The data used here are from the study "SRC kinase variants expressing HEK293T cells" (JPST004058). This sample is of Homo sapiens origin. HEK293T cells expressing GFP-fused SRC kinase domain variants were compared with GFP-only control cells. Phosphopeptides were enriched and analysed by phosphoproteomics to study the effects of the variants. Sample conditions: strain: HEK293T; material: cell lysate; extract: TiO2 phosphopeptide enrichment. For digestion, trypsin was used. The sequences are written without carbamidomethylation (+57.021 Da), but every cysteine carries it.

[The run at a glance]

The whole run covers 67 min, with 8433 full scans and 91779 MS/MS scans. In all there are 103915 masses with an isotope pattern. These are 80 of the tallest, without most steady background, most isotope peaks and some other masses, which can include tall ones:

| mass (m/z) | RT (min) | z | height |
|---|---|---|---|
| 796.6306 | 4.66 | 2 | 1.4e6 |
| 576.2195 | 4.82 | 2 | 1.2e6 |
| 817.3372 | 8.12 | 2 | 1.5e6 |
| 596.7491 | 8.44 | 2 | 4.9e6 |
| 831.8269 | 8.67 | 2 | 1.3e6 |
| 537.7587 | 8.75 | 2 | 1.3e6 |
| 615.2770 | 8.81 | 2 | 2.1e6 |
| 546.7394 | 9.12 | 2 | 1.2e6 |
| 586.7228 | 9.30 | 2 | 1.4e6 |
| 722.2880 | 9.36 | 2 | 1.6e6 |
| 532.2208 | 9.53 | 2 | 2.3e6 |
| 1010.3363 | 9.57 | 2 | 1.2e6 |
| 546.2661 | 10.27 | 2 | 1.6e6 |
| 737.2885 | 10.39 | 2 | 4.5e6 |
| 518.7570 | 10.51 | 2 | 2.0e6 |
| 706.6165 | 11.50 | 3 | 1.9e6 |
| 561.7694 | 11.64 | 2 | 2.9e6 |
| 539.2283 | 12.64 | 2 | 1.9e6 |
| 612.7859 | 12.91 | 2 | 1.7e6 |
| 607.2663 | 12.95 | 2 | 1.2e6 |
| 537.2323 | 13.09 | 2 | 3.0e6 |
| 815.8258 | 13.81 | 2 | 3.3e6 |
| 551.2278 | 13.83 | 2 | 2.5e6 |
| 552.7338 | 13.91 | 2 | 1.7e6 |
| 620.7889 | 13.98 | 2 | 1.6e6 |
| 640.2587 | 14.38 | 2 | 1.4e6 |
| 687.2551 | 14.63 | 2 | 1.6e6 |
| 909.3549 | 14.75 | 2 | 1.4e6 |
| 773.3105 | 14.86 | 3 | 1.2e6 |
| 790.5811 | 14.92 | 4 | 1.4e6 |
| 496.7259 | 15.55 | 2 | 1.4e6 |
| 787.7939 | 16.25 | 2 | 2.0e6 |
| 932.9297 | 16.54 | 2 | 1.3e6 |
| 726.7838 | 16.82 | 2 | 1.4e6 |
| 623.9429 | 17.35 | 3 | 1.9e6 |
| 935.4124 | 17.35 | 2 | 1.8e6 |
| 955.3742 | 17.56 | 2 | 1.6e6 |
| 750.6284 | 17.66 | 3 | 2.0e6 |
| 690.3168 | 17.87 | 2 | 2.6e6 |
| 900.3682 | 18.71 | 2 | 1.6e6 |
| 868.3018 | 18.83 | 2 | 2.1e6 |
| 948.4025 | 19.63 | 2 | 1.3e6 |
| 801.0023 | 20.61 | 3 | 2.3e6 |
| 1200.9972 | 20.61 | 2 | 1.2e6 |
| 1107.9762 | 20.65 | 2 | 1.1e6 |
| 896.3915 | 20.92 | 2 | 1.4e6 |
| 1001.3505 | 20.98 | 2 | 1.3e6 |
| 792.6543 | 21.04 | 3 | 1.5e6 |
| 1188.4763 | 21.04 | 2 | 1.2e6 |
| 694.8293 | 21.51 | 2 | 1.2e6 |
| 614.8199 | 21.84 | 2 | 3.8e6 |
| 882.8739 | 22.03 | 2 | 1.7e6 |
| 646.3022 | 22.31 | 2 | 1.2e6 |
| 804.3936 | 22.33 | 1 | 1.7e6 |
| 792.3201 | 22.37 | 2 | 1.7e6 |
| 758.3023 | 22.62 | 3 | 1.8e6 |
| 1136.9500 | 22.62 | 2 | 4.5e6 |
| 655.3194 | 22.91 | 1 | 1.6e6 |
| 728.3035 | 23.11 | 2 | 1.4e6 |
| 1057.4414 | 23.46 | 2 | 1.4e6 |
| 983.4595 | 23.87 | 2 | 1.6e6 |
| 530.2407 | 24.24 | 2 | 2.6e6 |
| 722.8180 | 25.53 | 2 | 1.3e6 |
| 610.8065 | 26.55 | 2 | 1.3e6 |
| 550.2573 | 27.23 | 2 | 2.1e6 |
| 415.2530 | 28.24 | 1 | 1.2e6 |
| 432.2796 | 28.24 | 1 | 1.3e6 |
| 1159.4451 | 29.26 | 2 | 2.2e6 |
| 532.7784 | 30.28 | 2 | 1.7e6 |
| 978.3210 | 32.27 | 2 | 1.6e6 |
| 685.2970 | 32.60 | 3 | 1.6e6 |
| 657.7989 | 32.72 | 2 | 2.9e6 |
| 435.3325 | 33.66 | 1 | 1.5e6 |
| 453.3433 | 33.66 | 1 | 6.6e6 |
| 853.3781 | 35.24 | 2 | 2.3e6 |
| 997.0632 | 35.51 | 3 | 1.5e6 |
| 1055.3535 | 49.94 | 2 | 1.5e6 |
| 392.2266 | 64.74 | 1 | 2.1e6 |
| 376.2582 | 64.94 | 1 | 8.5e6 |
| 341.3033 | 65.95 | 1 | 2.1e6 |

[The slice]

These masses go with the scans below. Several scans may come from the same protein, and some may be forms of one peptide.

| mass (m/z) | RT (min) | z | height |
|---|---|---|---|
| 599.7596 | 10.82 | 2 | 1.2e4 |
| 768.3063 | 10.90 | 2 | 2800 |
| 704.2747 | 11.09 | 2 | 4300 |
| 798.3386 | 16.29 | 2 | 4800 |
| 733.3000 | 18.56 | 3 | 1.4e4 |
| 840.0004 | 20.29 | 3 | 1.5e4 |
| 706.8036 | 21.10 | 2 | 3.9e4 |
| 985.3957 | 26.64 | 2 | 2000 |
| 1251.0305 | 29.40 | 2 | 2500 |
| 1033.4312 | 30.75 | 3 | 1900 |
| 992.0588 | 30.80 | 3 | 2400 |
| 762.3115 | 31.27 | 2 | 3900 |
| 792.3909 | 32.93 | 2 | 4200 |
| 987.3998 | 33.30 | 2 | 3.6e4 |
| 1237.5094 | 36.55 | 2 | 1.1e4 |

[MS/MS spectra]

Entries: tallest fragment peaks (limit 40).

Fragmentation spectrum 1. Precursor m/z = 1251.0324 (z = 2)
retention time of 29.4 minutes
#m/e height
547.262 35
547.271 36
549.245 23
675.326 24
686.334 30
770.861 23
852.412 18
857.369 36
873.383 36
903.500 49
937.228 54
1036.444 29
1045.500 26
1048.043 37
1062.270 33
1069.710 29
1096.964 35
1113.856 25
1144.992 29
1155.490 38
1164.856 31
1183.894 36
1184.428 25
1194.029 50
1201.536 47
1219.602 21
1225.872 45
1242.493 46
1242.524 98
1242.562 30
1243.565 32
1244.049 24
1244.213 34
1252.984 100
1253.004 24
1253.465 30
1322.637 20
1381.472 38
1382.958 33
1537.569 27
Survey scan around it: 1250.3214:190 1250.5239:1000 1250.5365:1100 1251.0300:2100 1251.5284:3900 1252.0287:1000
Top hit: QGADREESPMT[Phospho]GVCVQQSPVASS via the M+1 peak
Chance of being right: 25%
Other candidates: QGADREES[Phospho]PMTGVCVQQSPVASS via the M+1 peak, probability 25%; QGADREESPMTGVCVQQS[Phospho]PVASS via the M+1 peak, probability 5%; another sequence or form, probability 45%
Localization is not certain.
Source protein: Dual specificity tyrosine-phosphorylation-regulated kinase 1A (DYRK1A, Q13627), if the peptide is right
Peak labels (first sequence): 547.27 [y6+] | 675.33 [y7+] | 873.38 [b8+] | 1201.54 [precursor-H3PO4++]

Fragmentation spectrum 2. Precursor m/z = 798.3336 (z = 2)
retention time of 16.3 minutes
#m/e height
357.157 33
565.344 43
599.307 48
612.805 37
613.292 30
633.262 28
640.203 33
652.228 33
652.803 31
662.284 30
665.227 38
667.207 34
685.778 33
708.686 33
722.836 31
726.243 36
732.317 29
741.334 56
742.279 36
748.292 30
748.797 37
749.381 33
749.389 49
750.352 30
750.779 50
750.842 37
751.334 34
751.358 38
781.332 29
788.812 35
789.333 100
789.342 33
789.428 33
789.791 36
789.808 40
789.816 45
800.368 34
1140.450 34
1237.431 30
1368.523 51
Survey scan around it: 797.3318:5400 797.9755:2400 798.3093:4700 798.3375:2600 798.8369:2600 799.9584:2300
Top hit: QVIEEQTTSHES[Phospho]Q
Chance of being right: 45%
Other candidates: QVIEEQTTS[Phospho]HESQ, probability 40%; another sequence or form, probability 15%
Localization is not certain.
Source protein: MAP kinase-activated protein kinase 5 (MAPKAPK5, Q8IW41)
Peak labels (first sequence): 599.31 [b5+] | 667.21 [y5+] | 789.33 [precursor-H2O++] | 789.82 [precursor-NH3++] | 1237.43 [y10-H2O+] | 1368.52 [y11+]

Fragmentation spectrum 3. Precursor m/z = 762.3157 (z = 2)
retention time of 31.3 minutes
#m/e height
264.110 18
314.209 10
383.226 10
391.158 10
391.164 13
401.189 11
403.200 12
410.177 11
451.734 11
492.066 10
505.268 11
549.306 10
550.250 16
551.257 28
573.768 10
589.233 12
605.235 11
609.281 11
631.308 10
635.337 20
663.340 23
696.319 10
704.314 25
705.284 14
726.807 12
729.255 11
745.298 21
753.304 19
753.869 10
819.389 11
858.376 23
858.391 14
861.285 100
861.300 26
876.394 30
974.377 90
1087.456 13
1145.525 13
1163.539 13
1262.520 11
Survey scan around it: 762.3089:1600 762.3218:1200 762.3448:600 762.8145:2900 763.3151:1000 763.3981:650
Top hit: FDSSLLSS[Phospho]DDETK
Chance of being right: 45%
Other candidates: FDSSLLSSDDET[Phospho]K, probability 35%; FDSSLLS[Phospho]SDDETK, probability 10%
Localization is not certain.
Source protein: DNA excision repair protein ERCC-5 (ERCC5, P28715)
Peak labels (first sequence): 314.21 [int. SLL] | 550.25 [b5+] | 635.34 [a6+] | 663.34 [b6+] | 753.30 [precursor-H2O++] | 819.39 [b8-H3PO4+] | 861.29 [y7+] | 876.39 [y8-H3PO4+] | 974.38 [y8+] | 1087.46 [y9+] | 1163.54 [y11-H3PO4+]

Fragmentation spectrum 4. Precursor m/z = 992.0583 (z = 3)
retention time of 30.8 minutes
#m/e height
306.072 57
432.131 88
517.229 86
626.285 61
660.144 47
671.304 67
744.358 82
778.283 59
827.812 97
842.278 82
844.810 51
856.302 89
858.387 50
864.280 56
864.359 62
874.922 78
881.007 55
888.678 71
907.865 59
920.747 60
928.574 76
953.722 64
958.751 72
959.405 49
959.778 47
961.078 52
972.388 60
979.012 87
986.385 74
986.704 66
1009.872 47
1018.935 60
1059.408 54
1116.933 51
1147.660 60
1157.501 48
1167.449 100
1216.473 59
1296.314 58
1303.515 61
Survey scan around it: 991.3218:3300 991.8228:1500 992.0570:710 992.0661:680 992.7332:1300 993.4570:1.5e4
Top hit: no peptide assigned

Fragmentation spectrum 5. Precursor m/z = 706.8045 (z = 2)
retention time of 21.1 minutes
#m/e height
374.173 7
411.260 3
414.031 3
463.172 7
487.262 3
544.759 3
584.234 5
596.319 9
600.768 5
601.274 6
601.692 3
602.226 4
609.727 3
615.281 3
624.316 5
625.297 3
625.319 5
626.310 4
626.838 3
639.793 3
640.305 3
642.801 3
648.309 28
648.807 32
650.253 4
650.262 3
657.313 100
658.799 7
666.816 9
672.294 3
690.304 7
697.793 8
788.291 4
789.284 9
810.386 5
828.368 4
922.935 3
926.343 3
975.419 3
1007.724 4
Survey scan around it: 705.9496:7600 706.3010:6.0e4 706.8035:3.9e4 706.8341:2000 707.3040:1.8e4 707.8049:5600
Top hit: MIELHNQEY[Phospho]R
Chance of being right: 60%
Other candidates: LMELHGEGS[Phospho]SSGK via the M+1 peak, probability 15%; another sequence or form, probability 25%
The fragments do not clearly separate these candidates.
Source protein: Procathepsin L (CTSL, P07711), if the peptide is right
Peak labels (first sequence): 374.17 [b3+] | 487.26 [b4+] | 596.32 [a5+] | 624.32 [b5+] | 697.79 [precursor-H2O++] | 789.28 [y5+] | 926.34 [y6+]

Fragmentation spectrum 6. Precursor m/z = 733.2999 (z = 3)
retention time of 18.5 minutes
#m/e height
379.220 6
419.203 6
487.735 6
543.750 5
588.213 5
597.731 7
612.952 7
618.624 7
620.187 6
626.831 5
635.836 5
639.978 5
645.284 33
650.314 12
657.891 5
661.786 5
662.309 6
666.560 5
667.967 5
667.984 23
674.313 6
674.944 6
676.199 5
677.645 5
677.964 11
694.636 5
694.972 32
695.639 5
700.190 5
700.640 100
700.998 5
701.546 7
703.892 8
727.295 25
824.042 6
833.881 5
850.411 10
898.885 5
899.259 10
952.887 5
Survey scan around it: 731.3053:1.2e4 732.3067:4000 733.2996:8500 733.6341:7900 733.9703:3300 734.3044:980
Top hit: S[Phospho]PHDSKS[Phospho]PLDHRS[Phospho]PLER
Chance of being right: 20%
Other candidates: S[Phospho]PHDS[Phospho]KSPLDHRS[Phospho]PLER, probability 5%; another sequence or form, probability 75%
Localization is not certain.
Source protein: Chromodomain-helicase-DNA-binding protein 2 (CHD2, O14647), if the peptide is right
Peak labels (first sequence): 419.20 [y6++] | 487.74 [y7++] | 645.28 [y15+++] | 650.31 [y10++] | 700.64 [precursor-H3PO4+++] | 727.30 [precursor-H2O+++] | 898.89 [y14++] | 899.26 [b7+]

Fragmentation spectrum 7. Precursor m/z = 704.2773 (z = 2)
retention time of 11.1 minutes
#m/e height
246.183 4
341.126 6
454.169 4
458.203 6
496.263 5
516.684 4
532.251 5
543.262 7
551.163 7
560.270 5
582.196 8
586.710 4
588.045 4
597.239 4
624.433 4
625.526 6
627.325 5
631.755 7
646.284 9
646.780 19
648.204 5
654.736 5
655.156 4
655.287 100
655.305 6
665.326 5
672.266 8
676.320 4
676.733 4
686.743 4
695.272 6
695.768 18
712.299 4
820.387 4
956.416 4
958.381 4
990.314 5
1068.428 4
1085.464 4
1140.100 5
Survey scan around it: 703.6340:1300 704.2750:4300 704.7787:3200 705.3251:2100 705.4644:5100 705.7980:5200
Top hit: HSDNPS[Phospho]EEGEVK
Chance of being right: 90%
Source protein: Chromodomain-helicase-DNA-binding protein 2 (CHD2, O14647)
Peak labels: 246.18 [y2+] | 454.17 [b4+] | 655.29 [precursor-H3PO4++] | 695.27 [precursor-H2O++] | 695.77 [precursor-NH3++] | 1068.43 [y9+] | 1085.46 [y10-H3PO4+]

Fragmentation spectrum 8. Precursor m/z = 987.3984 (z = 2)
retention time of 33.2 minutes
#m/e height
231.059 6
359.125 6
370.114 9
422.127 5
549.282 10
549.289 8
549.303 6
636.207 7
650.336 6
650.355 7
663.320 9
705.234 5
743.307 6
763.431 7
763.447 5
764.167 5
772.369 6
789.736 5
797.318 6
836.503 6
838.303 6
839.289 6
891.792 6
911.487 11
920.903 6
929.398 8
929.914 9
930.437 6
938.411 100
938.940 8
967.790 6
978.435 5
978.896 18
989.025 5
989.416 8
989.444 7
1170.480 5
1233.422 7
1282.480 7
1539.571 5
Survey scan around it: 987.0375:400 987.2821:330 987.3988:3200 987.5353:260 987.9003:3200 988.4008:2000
Top hit: RDS[Phospho]QS[Phospho]SNEFLTISDSK
Chance of being right: 55%
Other candidates: RDS[Phospho]QSS[Phospho]NEFLTISDSK, probability 15%; RDSQS[Phospho]S[Phospho]NEFLTISDSK, probability 15%
Localization is not certain.
Source protein: BMP-2-inducible protein kinase (BMP2K, Q9NSY1)
Peak labels (first sequence): 549.29 [y5+] | 636.21 [b5-H3PO4+] | 650.34 [y6+] | 763.43 [y7+] | 938.41 [precursor-H3PO4++] | 978.90 [precursor-NH3++]

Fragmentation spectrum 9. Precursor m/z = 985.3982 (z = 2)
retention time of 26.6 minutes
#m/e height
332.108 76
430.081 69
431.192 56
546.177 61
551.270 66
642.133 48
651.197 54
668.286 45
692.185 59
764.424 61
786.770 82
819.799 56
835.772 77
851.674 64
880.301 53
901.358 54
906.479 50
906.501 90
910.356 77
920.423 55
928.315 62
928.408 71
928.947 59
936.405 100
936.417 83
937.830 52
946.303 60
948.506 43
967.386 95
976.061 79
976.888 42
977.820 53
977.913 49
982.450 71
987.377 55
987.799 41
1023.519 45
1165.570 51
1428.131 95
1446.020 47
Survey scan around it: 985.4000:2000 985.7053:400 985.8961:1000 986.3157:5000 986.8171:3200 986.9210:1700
Top hit: GVIQHTGAAAEEFNDDT[Phospho]D
Chance of being right: 20%
Other candidates: GVIQHT[Phospho]GAAAEEFNDDTD, probability 5%; another sequence or form, probability 75%
Localization is not certain.
Source protein: E3 ubiquitin-protein ligase RNF139 (RNF139, Q8WU17), if the peptide is right
Peak labels (first sequence): 332.11 [y3-H3PO4+] | 430.08 [y3+] | 642.13 [y5-NH3+] | 786.77 [y14++] | 906.48 [b10+] | 910.36 [b17-NH3++] | 936.41 [precursor-H3PO4++] | 976.89 [precursor-NH3++]

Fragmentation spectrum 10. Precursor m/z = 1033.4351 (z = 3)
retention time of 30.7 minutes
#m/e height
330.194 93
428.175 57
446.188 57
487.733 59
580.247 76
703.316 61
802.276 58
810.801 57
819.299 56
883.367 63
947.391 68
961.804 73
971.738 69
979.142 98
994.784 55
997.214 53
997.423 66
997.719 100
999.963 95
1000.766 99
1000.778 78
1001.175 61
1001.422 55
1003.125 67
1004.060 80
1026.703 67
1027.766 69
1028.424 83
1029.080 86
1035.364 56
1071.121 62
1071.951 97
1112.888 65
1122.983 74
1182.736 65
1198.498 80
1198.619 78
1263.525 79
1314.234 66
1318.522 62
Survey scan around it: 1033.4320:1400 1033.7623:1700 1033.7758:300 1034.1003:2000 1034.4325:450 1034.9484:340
Top hit: TSADAQEPAS[Phospho]PVVSPQQS[Phospho]PPTS[Phospho]PHTWR
Chance of being right: 10%
Other candidates: TSADAQEPAS[Phospho]PVVS[Phospho]PQQS[Phospho]PPTSPHTWR, probability 5%; TSADAQEPASPVVS[Phospho]PQQS[Phospho]PPTS[Phospho]PHTWR, probability 5%; TSADAQEPAS[Phospho]PVVS[Phospho]PQQSPPTS[Phospho]PHTWR, probability 5%; another sequence or form, probability 75%
Localization is not certain.
Source protein: RalBP1-associated Eps domain-containing protein 1 (REPS1, Q96D71), if the peptide is right
Peak labels (first sequence): 428.18 [b5-H2O+] | 446.19 [b5+] | 883.37 [y14++] | 947.39 [y7-NH3+] | 1000.77 [precursor-H3PO4+++] | 1027.77 [precursor-NH3+++] | 1198.50 [y20++] | 1318.52 [y22-NH3++]

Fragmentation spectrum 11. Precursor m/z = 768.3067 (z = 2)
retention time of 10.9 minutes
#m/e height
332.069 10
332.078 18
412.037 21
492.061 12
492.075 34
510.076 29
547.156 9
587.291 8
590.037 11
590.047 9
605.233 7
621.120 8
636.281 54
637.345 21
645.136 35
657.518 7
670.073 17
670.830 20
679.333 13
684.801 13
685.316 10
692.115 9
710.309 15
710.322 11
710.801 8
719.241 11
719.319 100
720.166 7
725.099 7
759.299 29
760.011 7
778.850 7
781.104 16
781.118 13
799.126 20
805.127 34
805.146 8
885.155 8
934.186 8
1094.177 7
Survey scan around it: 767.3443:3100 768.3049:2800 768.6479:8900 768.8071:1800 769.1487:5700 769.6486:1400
Top hit: S[Phospho]PHDSKS[Phospho]PLDHR
Chance of being right: 80%
Other candidates: S[Phospho]PHDS[Phospho]KSPLDHR, probability 10%
Localization is not certain.
Source protein: Chromodomain-helicase-DNA-binding protein 2 (CHD2, O14647)
Peak labels (first sequence): 587.29 [y10-H3PO4++] | 636.28 [y10++] | 637.35 [y5+] | 684.80 [y11++] | 719.32 [precursor-H3PO4++] | 759.30 [precursor-H2O++]

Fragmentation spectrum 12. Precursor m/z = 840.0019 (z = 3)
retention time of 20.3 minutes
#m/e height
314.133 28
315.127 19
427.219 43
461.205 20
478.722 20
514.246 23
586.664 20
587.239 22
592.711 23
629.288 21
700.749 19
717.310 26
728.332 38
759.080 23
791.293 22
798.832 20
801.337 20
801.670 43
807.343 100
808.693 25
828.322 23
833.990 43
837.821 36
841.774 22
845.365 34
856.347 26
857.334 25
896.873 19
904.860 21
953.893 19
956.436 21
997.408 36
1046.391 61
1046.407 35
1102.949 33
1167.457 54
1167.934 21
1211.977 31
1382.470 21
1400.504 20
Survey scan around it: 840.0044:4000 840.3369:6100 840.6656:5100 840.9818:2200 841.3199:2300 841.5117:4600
Top hit: PSEISDSQGSDS[Phospho]EYEVDSNHQK
Chance of being right: 50%
Other candidates: PSEISDSQGS[Phospho]DSEYEVDSNHQK, probability 30%; another sequence or form, probability 20%
Localization is not certain.
Source protein: Protein sidekick-2 (SDK2, Q58EX2), if the peptide is right
Peak labels (first sequence): 314.13 [b3+] | 427.22 [b4+] | 478.72 [y8++] | 514.25 [b5+] | 629.29 [b6+] | 728.33 [y6+] | 807.34 [precursor-H3PO4+++] | 833.99 [precursor-H2O+++] | 837.82 [y14++] | 953.89 [y17-H3PO4++] | 956.44 [y8+] | 997.41 [y18-H3PO4++] | 1046.39 [y18++] | 1102.95 [y19++] | 1167.46 [y20++] | 1382.47 [b13-NH3+]

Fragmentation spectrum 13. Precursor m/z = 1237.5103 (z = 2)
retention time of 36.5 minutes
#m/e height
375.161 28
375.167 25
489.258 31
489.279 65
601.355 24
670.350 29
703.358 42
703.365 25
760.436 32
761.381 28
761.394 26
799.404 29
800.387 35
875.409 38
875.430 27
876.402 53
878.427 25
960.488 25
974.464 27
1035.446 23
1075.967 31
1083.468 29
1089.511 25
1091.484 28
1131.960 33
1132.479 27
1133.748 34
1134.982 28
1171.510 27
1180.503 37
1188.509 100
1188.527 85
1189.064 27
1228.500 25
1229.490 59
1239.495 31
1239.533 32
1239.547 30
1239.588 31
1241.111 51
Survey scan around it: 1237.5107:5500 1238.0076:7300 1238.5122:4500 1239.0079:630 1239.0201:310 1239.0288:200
Top hit: NPYLLS[Phospho]EEEDDDVDGDVNVEK
Chance of being right: 99%
Source protein: Ribosome quality control complex subunit NEMF (NEMF, O60524)
Peak labels: 375.17 [b3+] | 489.26 [y4+] | 670.35 [b6-H3PO4+] | 703.37 [y6+] | 799.40 [b7-H3PO4+] | 875.41 [y8+] | 974.46 [y9+] | 1089.51 [y10+] | 1131.96 [y19++] | 1180.50 [y20++] | 1188.53 [precursor-H3PO4++] | 1228.50 [precursor-H2O++]

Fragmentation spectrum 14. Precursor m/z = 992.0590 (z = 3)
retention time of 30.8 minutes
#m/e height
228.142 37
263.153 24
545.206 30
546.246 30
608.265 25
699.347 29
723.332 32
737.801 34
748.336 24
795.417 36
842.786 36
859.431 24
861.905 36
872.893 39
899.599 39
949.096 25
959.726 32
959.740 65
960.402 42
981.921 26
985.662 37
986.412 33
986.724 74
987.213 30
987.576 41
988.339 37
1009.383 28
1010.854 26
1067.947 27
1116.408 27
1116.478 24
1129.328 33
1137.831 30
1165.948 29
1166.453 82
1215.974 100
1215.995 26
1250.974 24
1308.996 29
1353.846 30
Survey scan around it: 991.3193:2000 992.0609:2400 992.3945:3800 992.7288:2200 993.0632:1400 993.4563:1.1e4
Top hit: SDDNLVVDVSNEDPSS[Phospho]PRGS[Phospho]PAHS[Phospho]PR
Chance of being right: 15%
Other candidates: SDDNLVVDVSNEDPS[Phospho]S[Phospho]PRGSPAHS[Phospho]PR, probability 10%; SDDNLVVDVSNEDPS[Phospho]SPRGS[Phospho]PAHS[Phospho]PR, probability 10%; SDDNLVVDVSNEDPS[Phospho]S[Phospho]PRGS[Phospho]PAHSPR, probability 5%; another sequence or form, probability 60%
Localization is not certain.
Source protein: Transducin-like enhancer protein 4 (TLE4, Q04727), if the peptide is right
Peak labels (first sequence): 737.80 [y13-H3PO4++] | 1009.38 [y17++] | 1116.41 [y19++] | 1165.95 [y20++]

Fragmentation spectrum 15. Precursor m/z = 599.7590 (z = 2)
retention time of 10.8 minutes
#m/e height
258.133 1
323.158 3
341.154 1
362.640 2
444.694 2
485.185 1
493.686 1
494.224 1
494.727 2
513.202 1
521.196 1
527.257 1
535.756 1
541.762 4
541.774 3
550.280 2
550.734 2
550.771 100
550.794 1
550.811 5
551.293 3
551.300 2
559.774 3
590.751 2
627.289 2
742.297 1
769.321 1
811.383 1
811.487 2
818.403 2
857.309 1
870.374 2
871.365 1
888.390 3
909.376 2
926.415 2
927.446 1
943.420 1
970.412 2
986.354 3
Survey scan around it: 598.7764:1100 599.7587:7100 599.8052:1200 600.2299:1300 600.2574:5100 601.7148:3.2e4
Top hit: LVEDERS[Phospho]DR
Chance of being right: 99%
Source protein: Ceramide synthase 2 (CERS2, Q96G23)
Peak labels: 258.13 [y4-H3PO4++] | 362.64 [y5-H2O++] | 444.69 [y7-H3PO4++] | 493.69 [y7++] | 494.22 [y8-H3PO4++] | 494.73 [y8-H3PO4++ iso1] | 550.77 [precursor-H3PO4++] | 590.75 [precursor-H2O++] | 742.30 [y5+] | 811.38 [b7-H3PO4+] | 857.31 [y6+] | 888.39 [y7-H3PO4+] | 909.38 [b7+] | 926.42 [b8-H3PO4+] | 986.35 [y7+]

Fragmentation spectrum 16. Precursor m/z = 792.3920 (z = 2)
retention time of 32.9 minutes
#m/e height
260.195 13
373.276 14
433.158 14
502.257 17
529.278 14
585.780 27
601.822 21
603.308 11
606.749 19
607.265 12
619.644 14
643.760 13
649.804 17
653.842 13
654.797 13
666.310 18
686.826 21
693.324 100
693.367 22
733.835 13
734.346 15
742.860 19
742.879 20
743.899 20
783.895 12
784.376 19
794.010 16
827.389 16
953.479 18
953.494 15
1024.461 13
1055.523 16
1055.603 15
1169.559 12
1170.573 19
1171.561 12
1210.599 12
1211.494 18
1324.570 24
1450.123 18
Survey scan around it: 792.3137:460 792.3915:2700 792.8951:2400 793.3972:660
Top hit: VVSEDTSHY[Phospho]ILIK
Chance of being right: 98%
Source protein: DNA excision repair protein ERCC-5 (ERCC5, P28715)
Peak labels: 260.20 [y2+] | 373.28 [y3+] | 433.16 [int. SEDT] | 607.27 [int. HY[Phospho]IL] | 649.80 [y10++] | 693.32 [y11++] | 734.35 [y12-NH3++] | 742.86 [y12++] | 953.48 [y7+] | 1169.56 [y9+] | 1211.49 [b10+] | 1324.57 [b11+]

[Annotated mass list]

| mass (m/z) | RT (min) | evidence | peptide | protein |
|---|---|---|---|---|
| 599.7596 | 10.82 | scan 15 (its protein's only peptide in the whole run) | LVEDERS[Phospho]DR | CERS2 (rests on one peptide) |
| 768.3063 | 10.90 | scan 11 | S[Phospho]PHDSKS[Phospho]PLDHR (site uncertain) | CHD2 |
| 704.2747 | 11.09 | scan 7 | HSDNPS[Phospho]EEGEVK | CHD2 |
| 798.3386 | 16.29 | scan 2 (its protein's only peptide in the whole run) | QVIEEQTTSHES[Phospho]Q (site uncertain) | MAPKAPK5 (rests on one peptide) |
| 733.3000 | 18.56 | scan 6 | S[Phospho]PHDSKS[Phospho]PLDHRS[Phospho]PLER (only a guess) | CHD2, if the peptide is right |
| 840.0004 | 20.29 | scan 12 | PSEISDSQGSDS[Phospho]EYEVDSNHQK (uncertain) | SDK2, if the peptide is right |
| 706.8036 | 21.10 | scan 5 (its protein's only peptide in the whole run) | MIELHNQEY[Phospho]R (uncertain) | CTSL, if the peptide is right (rests on one peptide) |
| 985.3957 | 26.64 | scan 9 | GVIQHTGAAAEEFNDDT[Phospho]D (only a guess) | RNF139, if the peptide is right |
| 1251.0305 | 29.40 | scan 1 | QGADREESPMT[Phospho]GVCVQQSPVASS via the M+1 peak (only a guess) | DYRK1A, if the peptide is right |
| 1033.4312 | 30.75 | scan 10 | TSADAQEPAS[Phospho]PVVSPQQS[Phospho]PPTS[Phospho]PHTWR (only a guess) | REPS1, if the peptide is right |
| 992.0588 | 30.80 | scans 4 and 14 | SDDNLVVDVSNEDPSS[Phospho]PRGS[Phospho]PAHS[Phospho]PR (only a guess) | TLE4, if the peptide is right |
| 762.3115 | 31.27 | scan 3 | FDSSLLSS[Phospho]DDETK (site uncertain) | ERCC5 |
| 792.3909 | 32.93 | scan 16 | VVSEDTSHY[Phospho]ILIK | ERCC5 |
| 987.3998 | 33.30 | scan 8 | RDS[Phospho]QS[Phospho]SNEFLTISDSK (site uncertain) | BMP2K |
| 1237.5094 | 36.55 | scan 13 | NPYLLS[Phospho]EEEDDDVDGDVNVEK | NEMF |

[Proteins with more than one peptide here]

- Scans 3 and 16: 2 peptides of DNA excision repair protein ERCC-5 (ERCC5, P28715). These scans cover residues 281-293 and 556-568 of its 1186 residues.
- Scans 7 and 11: 2 peptides of Chromodomain-helicase-DNA-binding protein 2 (CHD2, O14647). These scans cover residues 1368-1379 and 1795-1806 of its 1828 residues. Scan 6 may belong here too.